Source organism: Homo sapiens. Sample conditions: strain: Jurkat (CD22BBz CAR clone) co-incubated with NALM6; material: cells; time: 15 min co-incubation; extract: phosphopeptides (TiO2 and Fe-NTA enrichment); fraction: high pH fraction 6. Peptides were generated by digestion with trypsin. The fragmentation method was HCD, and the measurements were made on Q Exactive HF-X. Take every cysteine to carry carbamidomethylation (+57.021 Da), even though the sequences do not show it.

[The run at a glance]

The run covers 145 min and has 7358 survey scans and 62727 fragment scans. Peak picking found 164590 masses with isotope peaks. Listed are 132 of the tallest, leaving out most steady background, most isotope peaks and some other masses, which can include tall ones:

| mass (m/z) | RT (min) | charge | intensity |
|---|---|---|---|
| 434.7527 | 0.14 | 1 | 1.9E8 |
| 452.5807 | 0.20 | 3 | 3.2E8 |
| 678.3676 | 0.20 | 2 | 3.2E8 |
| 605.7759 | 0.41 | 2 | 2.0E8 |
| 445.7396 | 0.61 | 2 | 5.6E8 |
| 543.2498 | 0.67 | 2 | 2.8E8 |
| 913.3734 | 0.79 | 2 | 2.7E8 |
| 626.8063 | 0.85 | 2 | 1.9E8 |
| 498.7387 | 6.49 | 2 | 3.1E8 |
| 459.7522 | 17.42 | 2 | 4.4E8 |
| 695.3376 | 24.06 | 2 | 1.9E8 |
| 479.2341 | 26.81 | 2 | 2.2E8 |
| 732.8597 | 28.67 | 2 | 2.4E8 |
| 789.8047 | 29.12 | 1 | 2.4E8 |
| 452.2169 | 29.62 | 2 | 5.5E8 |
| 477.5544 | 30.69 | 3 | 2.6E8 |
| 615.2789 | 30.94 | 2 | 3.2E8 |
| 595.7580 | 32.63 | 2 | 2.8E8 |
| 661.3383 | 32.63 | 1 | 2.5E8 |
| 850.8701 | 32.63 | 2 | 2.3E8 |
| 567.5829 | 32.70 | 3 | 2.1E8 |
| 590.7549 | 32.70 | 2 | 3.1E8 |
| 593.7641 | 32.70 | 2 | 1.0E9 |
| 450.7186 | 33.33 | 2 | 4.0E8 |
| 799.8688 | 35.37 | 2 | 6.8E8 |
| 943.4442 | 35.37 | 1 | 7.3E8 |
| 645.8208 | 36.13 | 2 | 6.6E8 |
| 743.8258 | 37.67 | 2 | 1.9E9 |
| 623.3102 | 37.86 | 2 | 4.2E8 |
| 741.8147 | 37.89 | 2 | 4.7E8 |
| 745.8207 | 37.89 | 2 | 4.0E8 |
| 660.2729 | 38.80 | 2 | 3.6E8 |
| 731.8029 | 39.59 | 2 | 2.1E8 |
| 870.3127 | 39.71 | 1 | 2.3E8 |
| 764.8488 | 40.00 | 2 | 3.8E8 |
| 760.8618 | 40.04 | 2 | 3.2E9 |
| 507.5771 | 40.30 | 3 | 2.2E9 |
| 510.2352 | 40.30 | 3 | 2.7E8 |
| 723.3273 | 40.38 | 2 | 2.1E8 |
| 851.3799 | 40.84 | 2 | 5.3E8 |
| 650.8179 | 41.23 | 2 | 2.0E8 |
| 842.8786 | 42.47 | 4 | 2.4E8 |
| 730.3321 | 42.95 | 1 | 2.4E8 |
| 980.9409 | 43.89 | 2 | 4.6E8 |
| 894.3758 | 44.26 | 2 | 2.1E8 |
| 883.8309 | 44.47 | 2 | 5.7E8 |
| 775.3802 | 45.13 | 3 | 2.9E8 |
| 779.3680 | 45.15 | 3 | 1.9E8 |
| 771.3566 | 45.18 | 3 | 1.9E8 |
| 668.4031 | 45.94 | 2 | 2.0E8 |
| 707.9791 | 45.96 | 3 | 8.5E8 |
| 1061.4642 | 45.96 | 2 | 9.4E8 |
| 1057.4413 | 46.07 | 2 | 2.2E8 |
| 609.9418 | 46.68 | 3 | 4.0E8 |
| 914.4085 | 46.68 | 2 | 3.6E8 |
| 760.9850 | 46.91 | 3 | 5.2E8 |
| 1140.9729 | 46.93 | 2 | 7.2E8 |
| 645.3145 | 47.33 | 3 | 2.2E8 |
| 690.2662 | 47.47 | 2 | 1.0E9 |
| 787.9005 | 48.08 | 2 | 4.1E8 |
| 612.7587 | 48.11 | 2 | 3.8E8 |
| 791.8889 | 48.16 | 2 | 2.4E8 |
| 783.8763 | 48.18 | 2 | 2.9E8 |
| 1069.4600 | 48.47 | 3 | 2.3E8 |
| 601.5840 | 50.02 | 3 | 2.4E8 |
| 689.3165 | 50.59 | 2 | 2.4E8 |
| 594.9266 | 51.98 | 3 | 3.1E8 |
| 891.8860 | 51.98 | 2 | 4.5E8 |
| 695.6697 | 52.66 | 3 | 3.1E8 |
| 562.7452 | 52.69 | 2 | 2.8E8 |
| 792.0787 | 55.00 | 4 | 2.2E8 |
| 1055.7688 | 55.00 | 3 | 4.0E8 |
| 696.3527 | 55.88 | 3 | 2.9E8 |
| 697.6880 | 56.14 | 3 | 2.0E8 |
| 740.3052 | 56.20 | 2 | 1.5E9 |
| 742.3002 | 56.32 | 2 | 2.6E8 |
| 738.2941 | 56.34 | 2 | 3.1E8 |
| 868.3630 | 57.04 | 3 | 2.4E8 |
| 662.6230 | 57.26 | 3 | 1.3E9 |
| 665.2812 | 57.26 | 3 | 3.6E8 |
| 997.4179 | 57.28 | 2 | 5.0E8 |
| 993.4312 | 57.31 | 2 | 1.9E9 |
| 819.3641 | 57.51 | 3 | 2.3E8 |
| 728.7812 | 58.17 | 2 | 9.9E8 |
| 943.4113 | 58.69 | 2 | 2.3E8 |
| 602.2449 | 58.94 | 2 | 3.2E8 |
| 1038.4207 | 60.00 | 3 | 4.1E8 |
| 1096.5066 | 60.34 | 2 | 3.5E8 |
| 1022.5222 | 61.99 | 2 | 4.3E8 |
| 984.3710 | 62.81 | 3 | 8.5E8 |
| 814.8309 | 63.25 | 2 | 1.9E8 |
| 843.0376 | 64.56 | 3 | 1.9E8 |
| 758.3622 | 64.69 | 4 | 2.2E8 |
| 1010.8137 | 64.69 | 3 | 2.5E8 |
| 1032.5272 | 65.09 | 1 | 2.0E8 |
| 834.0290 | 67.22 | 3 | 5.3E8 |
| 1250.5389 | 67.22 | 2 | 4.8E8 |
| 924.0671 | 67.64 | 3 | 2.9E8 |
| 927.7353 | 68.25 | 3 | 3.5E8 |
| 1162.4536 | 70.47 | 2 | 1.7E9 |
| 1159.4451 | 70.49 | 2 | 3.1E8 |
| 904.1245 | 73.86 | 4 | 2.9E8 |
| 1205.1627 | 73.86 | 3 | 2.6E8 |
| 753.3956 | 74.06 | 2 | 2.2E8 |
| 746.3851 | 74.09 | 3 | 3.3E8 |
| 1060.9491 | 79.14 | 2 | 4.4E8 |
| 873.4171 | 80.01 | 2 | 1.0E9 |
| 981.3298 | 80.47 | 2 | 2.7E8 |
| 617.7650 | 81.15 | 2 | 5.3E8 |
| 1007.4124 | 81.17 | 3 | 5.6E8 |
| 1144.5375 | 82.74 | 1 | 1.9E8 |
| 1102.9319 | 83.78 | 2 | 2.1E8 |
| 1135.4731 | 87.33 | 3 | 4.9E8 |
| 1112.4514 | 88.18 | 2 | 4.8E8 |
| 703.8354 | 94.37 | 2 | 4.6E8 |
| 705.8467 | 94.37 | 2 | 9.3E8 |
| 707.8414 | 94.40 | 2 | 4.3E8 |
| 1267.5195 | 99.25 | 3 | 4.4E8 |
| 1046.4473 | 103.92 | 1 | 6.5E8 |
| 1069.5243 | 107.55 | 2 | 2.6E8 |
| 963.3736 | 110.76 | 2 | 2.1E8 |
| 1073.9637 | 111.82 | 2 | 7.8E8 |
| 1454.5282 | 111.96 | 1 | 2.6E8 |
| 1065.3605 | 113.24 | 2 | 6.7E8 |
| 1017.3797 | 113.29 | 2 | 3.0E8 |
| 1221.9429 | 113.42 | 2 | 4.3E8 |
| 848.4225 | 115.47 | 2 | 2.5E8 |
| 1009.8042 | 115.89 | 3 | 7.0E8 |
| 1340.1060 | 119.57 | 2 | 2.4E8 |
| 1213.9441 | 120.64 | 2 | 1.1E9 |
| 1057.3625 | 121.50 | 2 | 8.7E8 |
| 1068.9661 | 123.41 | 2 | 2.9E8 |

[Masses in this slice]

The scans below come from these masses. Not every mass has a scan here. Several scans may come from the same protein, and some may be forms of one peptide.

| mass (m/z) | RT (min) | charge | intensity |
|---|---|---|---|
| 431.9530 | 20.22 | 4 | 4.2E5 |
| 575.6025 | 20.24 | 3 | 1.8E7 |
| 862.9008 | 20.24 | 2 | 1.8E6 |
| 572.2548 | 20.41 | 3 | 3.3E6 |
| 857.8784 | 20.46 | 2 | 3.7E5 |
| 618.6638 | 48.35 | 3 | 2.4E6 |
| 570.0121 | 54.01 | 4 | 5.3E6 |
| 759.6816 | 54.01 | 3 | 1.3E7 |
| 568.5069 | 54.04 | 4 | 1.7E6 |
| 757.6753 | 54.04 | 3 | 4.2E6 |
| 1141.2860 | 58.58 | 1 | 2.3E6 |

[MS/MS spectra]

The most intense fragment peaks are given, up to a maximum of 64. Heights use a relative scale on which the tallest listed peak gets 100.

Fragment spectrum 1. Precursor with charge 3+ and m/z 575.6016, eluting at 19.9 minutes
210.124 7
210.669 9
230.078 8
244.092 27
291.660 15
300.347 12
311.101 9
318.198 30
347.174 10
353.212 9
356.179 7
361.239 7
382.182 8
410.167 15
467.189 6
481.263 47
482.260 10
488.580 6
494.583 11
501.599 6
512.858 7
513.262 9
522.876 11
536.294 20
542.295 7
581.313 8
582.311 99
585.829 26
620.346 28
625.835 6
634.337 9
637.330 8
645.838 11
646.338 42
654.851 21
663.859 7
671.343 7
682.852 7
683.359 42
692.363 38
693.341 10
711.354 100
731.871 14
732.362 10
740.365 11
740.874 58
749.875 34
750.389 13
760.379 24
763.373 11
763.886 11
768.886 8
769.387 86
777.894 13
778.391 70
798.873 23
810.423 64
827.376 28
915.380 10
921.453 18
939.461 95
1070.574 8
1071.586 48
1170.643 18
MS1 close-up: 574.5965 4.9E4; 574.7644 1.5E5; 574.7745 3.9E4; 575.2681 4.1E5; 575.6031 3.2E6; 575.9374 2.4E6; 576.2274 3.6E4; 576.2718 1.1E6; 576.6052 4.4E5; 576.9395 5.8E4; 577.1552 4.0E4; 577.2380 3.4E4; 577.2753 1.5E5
Fragment annotation:
m/z 318.198: y2+ +HR(+6)
m/z 481.263: y3+ +Y
m/z 582.311: y4+ +T
m/z 291.660: y4++
m/z 711.354: y5+ +E
m/z 356.179: y5++
m/z 810.423: y6+ +V
m/z 939.461: y7+ +E
m/z 1071.586: y8+ +K(+4)
m/z 536.294: y8++
m/z 1170.643: y9+ +V
m/z 585.829: y9++
m/z 798.873: y13++
m/z 827.376: y14++ +G
m/z 244.092: b3+ +AGD
m/z 915.380: b9+
m/z 693.341: y5-H2O+
m/z 347.174: y5-H2O++
m/z 921.453: y7-H2O+
m/z 620.346: y10-H3PO4++
m/z 663.859: y11-H3PO4++
m/z 692.363: y12-H3PO4++
m/z 732.362: y12-H2O++
m/z 749.875: y13-H3PO4++
m/z 778.391: y14-H3PO4++
m/z 230.078: int GDG
m/z 361.239: int VK(+4)E
Interpretation: AGDGSS(ph)VK(+4)EVETYHR(+6), 0.85; alternatively AGDGS(ph)SVK(+4)EVETYHR(+6), 0.15
Localization is not certain.
Source protein: ATPase family AAA domain-containing protein 2 (ATAD2, Q6PL18)

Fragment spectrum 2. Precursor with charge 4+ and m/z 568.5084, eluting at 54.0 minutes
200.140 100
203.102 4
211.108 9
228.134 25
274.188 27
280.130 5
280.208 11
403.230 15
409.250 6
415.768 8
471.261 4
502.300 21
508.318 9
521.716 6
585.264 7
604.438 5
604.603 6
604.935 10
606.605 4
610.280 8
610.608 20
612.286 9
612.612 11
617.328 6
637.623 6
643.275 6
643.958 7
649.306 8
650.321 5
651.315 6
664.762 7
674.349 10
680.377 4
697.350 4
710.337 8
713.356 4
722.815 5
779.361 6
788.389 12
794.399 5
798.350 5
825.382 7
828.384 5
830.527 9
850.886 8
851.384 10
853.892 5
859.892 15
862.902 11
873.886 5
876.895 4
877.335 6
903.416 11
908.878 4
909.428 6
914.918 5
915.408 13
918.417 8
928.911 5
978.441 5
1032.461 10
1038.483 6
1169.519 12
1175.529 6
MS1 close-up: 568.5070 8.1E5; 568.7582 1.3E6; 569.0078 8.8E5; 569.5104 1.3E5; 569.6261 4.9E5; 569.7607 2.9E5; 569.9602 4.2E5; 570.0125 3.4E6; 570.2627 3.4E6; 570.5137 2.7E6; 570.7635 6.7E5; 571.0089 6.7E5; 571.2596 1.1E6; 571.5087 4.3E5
Fragment annotation:
m/z 274.188: y2+ +VR
m/z 403.230: y3+ +E
m/z 502.300: y4+ +V
m/z 617.328: y5+ +D
m/z 674.349: y6+ +G
m/z 788.389: y7+ +N
m/z 903.416: y8+ +D
m/z 1032.461: y9+ +E
m/z 1169.519: y10+ +H
m/z 585.264: y10++
m/z 710.337: y12++ +HL
m/z 825.382: y14++ +TE
m/z 908.878: y15++ +S(ph)
m/z 228.134: b2+ +NI
m/z 859.892: y15-H3PO4++
m/z 211.108: b2-NH3+
m/z 200.140: a2+
Interpretation: NIVQS(ph)TEHLHEDNGDVEVR, 0.95
Source protein: ATPase family AAA domain-containing protein 2 (ATAD2, Q6PL18)

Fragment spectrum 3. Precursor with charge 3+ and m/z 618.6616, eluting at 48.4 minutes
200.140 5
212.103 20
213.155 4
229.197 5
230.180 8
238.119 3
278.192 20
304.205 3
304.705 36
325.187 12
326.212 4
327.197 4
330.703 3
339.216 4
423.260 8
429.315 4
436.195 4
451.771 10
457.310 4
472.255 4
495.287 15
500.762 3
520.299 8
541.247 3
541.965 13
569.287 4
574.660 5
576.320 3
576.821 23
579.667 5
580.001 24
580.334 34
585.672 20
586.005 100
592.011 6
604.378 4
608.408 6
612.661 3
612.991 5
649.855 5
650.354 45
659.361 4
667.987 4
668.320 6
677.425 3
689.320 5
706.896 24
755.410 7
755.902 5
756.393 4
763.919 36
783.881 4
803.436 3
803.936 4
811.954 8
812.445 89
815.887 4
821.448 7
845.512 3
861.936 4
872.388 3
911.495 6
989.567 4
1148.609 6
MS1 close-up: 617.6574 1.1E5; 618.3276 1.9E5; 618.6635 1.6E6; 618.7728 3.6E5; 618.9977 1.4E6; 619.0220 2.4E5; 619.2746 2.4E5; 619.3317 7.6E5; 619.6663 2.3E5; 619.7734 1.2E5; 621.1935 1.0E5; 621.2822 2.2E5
Fragment annotation:
m/z 278.192: y2+ +PR(+6)
m/z 608.408: y5+ +PAR(+6)
m/z 304.705: y5++
m/z 472.255: y8++ +PAS(ph)
m/z 500.762: y9++ +G
m/z 230.180: b2+ +K(+4)P
m/z 457.310: b4+ +NI
m/z 604.378: b5+ +F
m/z 911.495: b8+ +YSG
m/z 677.425: y6-H3PO4+
m/z 339.216: y6-H3PO4++
m/z 845.512: y8-H3PO4+
m/z 423.260: y8-H3PO4++
m/z 451.771: y9-H3PO4++
m/z 989.567: y10-H3PO4+
m/z 495.287: y10-H3PO4++
m/z 576.821: y11-H3PO4++
m/z 650.354: y12-H3PO4++
m/z 706.896: y13-H3PO4++
m/z 763.919: y14-H3PO4++
m/z 812.445: y15-H3PO4++
m/z 213.155: b2-NH3+
m/z 326.212: b3-H2O+
m/z 327.197: b3-NH3+
m/z 1148.609: b11-H3PO4+
m/z 429.315: a4+
m/z 586.005: prec-H3PO4+++
m/z 612.661: prec-H2O+++
m/z 612.991: prec-NH3+++
m/z 212.103: int PN
m/z 325.187: int PNI
Interpretation: K(+4)PNIFYSGPAS(ph)PAR(+6)PR(+6), 0.90
Source protein: ATPase family AAA domain-containing protein 2 (ATAD2, Q6PL18)

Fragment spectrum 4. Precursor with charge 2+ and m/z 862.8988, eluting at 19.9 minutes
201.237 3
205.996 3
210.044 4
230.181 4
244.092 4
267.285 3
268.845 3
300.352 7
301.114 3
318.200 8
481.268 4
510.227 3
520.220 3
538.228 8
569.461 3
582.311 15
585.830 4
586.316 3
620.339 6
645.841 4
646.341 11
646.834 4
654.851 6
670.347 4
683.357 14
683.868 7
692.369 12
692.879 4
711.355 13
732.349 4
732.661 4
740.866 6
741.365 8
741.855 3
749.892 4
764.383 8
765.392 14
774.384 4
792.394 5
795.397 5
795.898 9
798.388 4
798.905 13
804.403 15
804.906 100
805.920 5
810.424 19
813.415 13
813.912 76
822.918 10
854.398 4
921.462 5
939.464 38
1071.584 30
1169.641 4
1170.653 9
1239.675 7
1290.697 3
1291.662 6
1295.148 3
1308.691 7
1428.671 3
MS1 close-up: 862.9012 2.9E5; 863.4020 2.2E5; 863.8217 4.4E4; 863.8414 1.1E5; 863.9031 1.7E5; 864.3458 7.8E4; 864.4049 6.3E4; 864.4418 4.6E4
The same neutral mass as scan 1, at another charge and at about the same time. The peaks in common include that scan's y3+, y4+, y5+, y6+, y7+, y8+, y9+ and y9++.
Fragment annotation:
m/z 318.200: y2+ +HR(+6)
m/z 481.268: y3+ +Y
m/z 582.311: y4+ +T
m/z 711.355: y5+ +E
m/z 810.424: y6+ +V
m/z 939.464: y7+ +E
m/z 1071.584: y8+ +K(+4)
m/z 1170.653: y9+ +V
m/z 585.830: y9++
m/z 741.365: y12++ +GSS(ph)
m/z 244.092: b3+ +AGD
m/z 301.114: b4+ +G
m/z 921.462: y7-H2O+
m/z 1239.675: y10-H3PO4+
m/z 620.339: y10-H3PO4++
m/z 692.369: y12-H3PO4++
m/z 732.349: y12-H2O++
m/z 813.912: prec-H3PO4++
Interpretation: AGDGSS(ph)VK(+4)EVETYHR(+6), 0.95
Source protein: ATPase family AAA domain-containing protein 2 (ATAD2, Q6PL18)

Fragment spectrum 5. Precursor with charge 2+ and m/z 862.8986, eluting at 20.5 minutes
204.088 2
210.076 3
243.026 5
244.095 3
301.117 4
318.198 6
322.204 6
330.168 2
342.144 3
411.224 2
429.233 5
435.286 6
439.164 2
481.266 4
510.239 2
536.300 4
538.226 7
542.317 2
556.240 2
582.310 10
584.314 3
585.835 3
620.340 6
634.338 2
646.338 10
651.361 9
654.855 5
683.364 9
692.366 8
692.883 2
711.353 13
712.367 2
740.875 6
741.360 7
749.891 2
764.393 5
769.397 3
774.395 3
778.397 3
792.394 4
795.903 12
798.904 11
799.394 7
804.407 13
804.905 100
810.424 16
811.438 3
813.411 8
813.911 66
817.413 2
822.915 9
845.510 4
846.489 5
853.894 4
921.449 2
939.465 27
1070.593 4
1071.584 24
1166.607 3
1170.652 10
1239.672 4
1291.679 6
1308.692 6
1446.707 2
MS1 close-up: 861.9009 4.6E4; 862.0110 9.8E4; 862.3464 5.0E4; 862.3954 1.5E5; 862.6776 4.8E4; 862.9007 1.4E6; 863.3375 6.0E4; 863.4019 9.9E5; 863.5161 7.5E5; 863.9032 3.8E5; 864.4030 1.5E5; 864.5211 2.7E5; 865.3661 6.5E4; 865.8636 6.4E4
Same neutral mass as scan 1, at another charge. Recurring here: that scan's y4+, y5+, y6+, y7+, y8+, y8++, y9+ and y9++.
Fragment annotation:
m/z 318.198: y2+ +HR(+6)
m/z 481.266: y3+ +Y
m/z 582.310: y4+ +T
m/z 711.353: y5+ +E
m/z 810.424: y6+ +V
m/z 939.465: y7+ +E
m/z 1071.584: y8+ +K(+4)
m/z 536.300: y8++
m/z 1170.652: y9+ +V
m/z 585.835: y9++
m/z 741.360: y12++ +GSS(ph)
m/z 244.095: b3+ +AGD
m/z 301.117: b4+ +G
m/z 921.449: y7-H2O+
m/z 1239.672: y10-H3PO4+
m/z 620.340: y10-H3PO4++
m/z 692.366: y12-H3PO4++
m/z 749.891: y13-H3PO4++
m/z 778.397: y14-H3PO4++
m/z 556.240: b7-H3PO4+
m/z 817.413: b9-H3PO4+
m/z 1446.707: b14-H3PO4+
m/z 813.911: prec-H3PO4++
m/z 853.894: prec-H2O++
m/z 330.168: int VET
Interpretation: AGDGSS(ph)VK(+4)EVETYHR(+6), 0.95
Source protein: ATPase family AAA domain-containing protein 2 (ATAD2, Q6PL18)

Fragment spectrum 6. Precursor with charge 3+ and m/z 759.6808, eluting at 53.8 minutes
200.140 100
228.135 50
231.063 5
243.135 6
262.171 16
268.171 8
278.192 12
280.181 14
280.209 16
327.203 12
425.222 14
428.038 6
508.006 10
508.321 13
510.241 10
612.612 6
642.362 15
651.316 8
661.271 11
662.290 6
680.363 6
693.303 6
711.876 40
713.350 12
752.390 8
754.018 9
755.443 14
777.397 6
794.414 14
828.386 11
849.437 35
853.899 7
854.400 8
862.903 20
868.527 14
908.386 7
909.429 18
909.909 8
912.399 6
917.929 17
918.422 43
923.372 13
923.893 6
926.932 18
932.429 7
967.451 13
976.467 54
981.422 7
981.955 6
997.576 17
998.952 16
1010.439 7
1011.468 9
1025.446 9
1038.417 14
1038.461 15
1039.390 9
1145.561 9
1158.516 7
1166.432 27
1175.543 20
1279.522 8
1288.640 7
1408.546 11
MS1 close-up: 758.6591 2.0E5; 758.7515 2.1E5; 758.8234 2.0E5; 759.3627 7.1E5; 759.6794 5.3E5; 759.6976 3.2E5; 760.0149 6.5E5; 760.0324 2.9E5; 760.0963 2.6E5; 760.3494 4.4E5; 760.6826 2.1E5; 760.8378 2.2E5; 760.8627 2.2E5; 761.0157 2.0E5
Relative to scan 2, this peptide measures about 6.02 Da heavier. The peaks in common include scan 2's b2+. Moved by the same mass: scan 2's y2+ to 280.209, y4+ to 508.321, y6+ to 680.363, y7+ to 794.414, y8+ to 909.429.
Fragment annotation:
m/z 280.209: y2+ +VR(+6)
m/z 508.321: y4+ +VE
m/z 680.363: y6+ +GD
m/z 794.414: y7+ +N
m/z 909.429: y8+ +D
m/z 1038.461: y9+ +E
m/z 1175.543: y10+ +H
m/z 1288.640: y11+ +L
m/z 713.350: y12++ +H
m/z 828.386: y14++ +TE
m/z 1025.446: y17++ +VQS(ph)
m/z 228.135: b2+ +NI
m/z 327.203: b3+ +V
m/z 777.397: y7-NH3+
m/z 1158.516: y10-NH3+
m/z 862.903: y15-H3PO4++
m/z 926.932: y16-H3PO4++
m/z 976.467: y17-H3PO4++
m/z 200.140: a2+
m/z 754.018: prec-NH3+++
Interpretation: NIVQS(ph)TEHLHEDNGDVEVR(+6), 0.95
Source protein: ATPase family AAA domain-containing protein 2 (ATAD2, Q6PL18)

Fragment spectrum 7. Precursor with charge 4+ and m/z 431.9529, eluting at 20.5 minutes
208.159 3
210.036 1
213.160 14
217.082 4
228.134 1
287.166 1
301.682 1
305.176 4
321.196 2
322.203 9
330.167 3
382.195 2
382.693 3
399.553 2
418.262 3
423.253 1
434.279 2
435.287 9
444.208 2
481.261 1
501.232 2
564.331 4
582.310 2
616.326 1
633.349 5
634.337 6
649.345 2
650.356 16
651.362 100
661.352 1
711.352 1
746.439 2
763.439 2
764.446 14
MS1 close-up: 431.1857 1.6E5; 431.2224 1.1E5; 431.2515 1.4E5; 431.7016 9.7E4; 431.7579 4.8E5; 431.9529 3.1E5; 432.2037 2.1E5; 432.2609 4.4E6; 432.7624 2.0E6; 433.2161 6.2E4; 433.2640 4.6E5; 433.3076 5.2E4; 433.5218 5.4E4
Fragment annotation:
m/z 481.261: y3+ +YHR(+6)
m/z 582.310: y4+ +T
m/z 711.352: y5+ +E
Interpretation: AGDGS(ph)SVK(+4)EVETYHR(+6), 0.30; alternatively AGDGSS(ph)VK(+4)EVETYHR(+6), 0.30
Localization is not certain.
Source protein: ATPase family AAA domain-containing protein 2 (ATAD2, Q6PL18), if the peptide is right

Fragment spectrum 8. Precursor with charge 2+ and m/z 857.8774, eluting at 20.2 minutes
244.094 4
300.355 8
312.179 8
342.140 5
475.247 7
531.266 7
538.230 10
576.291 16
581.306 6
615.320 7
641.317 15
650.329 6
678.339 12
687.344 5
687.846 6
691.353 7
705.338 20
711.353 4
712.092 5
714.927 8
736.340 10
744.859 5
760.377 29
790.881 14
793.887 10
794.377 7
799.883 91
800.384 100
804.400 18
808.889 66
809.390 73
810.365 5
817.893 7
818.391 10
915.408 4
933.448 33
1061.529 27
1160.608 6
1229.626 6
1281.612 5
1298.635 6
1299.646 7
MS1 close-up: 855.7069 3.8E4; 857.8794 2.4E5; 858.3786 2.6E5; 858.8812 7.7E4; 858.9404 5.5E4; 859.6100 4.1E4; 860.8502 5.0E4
Against scan 5, this peptide measures about 10.04 Da lighter. Recurring here: that scan's b3+. Shifted by that mass, divided by the ion's charge: scan 5's y8+ to 1061.529, y8++ to 531.266, y9+ to 1160.608, y12++ to 736.340.
Fragment annotation:
m/z 312.179: y2+ +HR
m/z 475.247: y3+ +Y
m/z 576.291: y4+ +T
m/z 705.338: y5+ +E
m/z 804.400: y6+ +V
m/z 933.448: y7+ +E
m/z 1061.529: y8+ +K
m/z 531.266: y8++
m/z 1160.608: y9+ +V
m/z 736.340: y12++ +GSS(ph)
m/z 244.094: b3+ +AGD
m/z 1229.626: y10-H3PO4+
m/z 615.320: y10-H3PO4++
m/z 687.344: y12-H3PO4++
m/z 744.859: y13-H3PO4++
m/z 808.889: prec-H3PO4++
m/z 687.846: y12-H3PO4++ isotope
m/z 809.390: prec-H3PO4++ isotope
Interpretation: AGDGSS(ph)VKEVETYHR, 0.95
Source protein: ATPase family AAA domain-containing protein 2 (ATAD2, Q6PL18)

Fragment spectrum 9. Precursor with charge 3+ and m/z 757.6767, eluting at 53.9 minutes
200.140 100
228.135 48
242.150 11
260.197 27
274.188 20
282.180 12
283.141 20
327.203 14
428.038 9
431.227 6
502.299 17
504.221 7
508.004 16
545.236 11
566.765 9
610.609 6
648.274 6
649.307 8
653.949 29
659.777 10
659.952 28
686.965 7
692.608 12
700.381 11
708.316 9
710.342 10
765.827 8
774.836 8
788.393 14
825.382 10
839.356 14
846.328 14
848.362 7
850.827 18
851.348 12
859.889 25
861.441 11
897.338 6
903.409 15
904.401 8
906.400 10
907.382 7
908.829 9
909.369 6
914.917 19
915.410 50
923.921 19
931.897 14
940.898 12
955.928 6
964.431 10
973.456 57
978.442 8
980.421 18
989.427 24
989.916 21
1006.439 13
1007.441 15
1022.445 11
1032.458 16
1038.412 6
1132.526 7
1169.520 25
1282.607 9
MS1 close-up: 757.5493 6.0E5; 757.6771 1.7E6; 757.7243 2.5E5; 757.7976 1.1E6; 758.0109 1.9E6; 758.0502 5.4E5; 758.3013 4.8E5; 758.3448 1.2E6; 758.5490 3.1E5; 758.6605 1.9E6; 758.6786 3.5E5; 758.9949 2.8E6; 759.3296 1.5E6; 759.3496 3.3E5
Same neutral mass as scan 2, in a different charge state and at about the same time. The peaks in common include scan 2's y2+, y4+, y7+, y8+, y9+, y10+, y12++ and y14++.
Fragment annotation:
m/z 274.188: y2+ +VR
m/z 502.299: y4+ +VE
m/z 788.393: y7+ +NGD
m/z 903.409: y8+ +D
m/z 1032.458: y9+ +E
m/z 1169.520: y10+ +H
m/z 1282.607: y11+ +L
m/z 710.342: y12++ +H
m/z 825.382: y14++ +TE
m/z 1022.445: y17++ +VQS(ph)
m/z 228.135: b2+ +NI
m/z 327.203: b3+ +V
m/z 859.889: y15-H3PO4++
m/z 923.921: y16-H3PO4++
m/z 973.456: y17-H3PO4++
m/z 200.140: a2+
Interpretation: NIVQS(ph)TEHLHEDNGDVEVR, 0.95
Source protein: ATPase family AAA domain-containing protein 2 (ATAD2, Q6PL18)

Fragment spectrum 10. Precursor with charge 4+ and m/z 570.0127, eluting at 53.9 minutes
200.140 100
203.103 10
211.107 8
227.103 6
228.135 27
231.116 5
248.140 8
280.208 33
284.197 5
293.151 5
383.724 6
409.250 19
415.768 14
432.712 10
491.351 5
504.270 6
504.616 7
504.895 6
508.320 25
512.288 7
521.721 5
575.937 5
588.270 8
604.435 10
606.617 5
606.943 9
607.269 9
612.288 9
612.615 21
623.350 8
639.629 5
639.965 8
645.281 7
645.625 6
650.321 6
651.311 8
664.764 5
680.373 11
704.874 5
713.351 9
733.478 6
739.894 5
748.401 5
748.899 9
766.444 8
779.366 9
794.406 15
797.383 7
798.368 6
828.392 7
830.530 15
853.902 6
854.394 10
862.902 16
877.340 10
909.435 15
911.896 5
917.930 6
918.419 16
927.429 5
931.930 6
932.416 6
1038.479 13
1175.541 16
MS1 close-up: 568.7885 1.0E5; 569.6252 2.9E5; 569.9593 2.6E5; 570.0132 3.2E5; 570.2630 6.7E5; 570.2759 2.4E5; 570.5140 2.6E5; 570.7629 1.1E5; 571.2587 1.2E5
The same neutral mass as scan 6, at another charge and at about the same time. The peaks in common include that scan's y4+, y6+, y7+, y8+, y9+, y10+, y12++ and y14++.
Fragment annotation:
m/z 280.208: y2+ +VR(+6)
m/z 409.250: y3+ +E
m/z 508.320: y4+ +V
m/z 623.350: y5+ +D
m/z 680.373: y6+ +G
m/z 794.406: y7+ +N
m/z 909.435: y8+ +D
m/z 1038.479: y9+ +E
m/z 1175.541: y10+ +H
m/z 588.270: y10++
m/z 713.351: y12++ +HL
m/z 828.392: y14++ +TE
m/z 911.896: y15++ +S(ph)
m/z 228.135: b2+ +NI
m/z 862.902: y15-H3PO4++
m/z 211.107: b2-NH3+
m/z 200.140: a2+
Interpretation: NIVQS(ph)TEHLHEDNGDVEVR(+6), 0.95
Source protein: ATPase family AAA domain-containing protein 2 (ATAD2, Q6PL18)

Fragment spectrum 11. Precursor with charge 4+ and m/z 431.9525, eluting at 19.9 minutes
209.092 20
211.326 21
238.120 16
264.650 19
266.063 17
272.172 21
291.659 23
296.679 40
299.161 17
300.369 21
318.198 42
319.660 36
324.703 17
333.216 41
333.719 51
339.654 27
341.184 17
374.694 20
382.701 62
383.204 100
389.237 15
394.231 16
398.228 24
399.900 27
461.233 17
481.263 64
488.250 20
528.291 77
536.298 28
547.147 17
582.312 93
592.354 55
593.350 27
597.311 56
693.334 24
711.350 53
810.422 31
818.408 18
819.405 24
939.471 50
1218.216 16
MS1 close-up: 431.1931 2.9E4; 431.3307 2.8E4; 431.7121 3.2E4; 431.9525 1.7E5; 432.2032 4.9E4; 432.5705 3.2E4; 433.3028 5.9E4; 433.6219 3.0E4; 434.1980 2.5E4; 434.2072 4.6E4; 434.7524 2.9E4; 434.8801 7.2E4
The same neutral mass as scan 5, in a different charge state. A modification may sit on another residue here, which would move the fragments between the two sites. Shared peaks include scan 5's y2+, y3+, y4+, y5+, y6+, y7+ and y8++.
Fragment annotation:
m/z 318.198: y2+ +HR(+6)
m/z 481.263: y3+ +Y
m/z 582.312: y4+ +T
m/z 291.659: y4++
m/z 711.350: y5+ +E
m/z 810.422: y6+ +V
m/z 939.471: y7+ +E
m/z 536.298: y8++ +K(+4)
m/z 461.233: y7-H2O++
Interpretation: AGDGS(ph)SVK(+4)EVETYHR(+6), 0.55; alternatively AGDGSS(ph)VK(+4)EVETYHR(+6), 0.45
Localization is not certain.
Source protein: ATPase family AAA domain-containing protein 2 (ATAD2, Q6PL18)

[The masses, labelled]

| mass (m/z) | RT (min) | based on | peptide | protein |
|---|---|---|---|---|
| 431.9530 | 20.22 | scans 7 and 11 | AGDGS(ph)SVK(+4)EVETYHR(+6) (site uncertain) | ATAD2 |
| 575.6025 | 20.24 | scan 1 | AGDGSS(ph)VK(+4)EVETYHR(+6) (site uncertain) | ATAD2 |
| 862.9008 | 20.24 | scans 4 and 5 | AGDGSS(ph)VK(+4)EVETYHR(+6) | ATAD2 |
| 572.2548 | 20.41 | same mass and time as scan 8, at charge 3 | AGDGSS(ph)VKEVETYHR | ATAD2 |
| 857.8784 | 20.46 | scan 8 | AGDGSS(ph)VKEVETYHR | ATAD2 |
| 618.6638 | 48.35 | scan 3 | K(+4)PNIFYSGPAS(ph)PAR(+6)PR(+6) | ATAD2 |
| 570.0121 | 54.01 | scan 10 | NIVQS(ph)TEHLHEDNGDVEVR(+6) | ATAD2 |
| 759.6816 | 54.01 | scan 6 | NIVQS(ph)TEHLHEDNGDVEVR(+6) | ATAD2 |
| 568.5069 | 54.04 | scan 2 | NIVQS(ph)TEHLHEDNGDVEVR | ATAD2 |
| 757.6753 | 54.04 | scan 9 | NIVQS(ph)TEHLHEDNGDVEVR | ATAD2 |
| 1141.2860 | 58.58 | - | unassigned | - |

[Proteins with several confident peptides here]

- Scans 1, 2, 3, 4, 5, 6, 8, 9, 10 and 11: 3 peptides of ATPase family AAA domain-containing protein 2 (ATAD2, Q6PL18). These scans cover residues 56-70, 137-155 and 317-332 of its 1390 residues. Scan 7 may belong here too.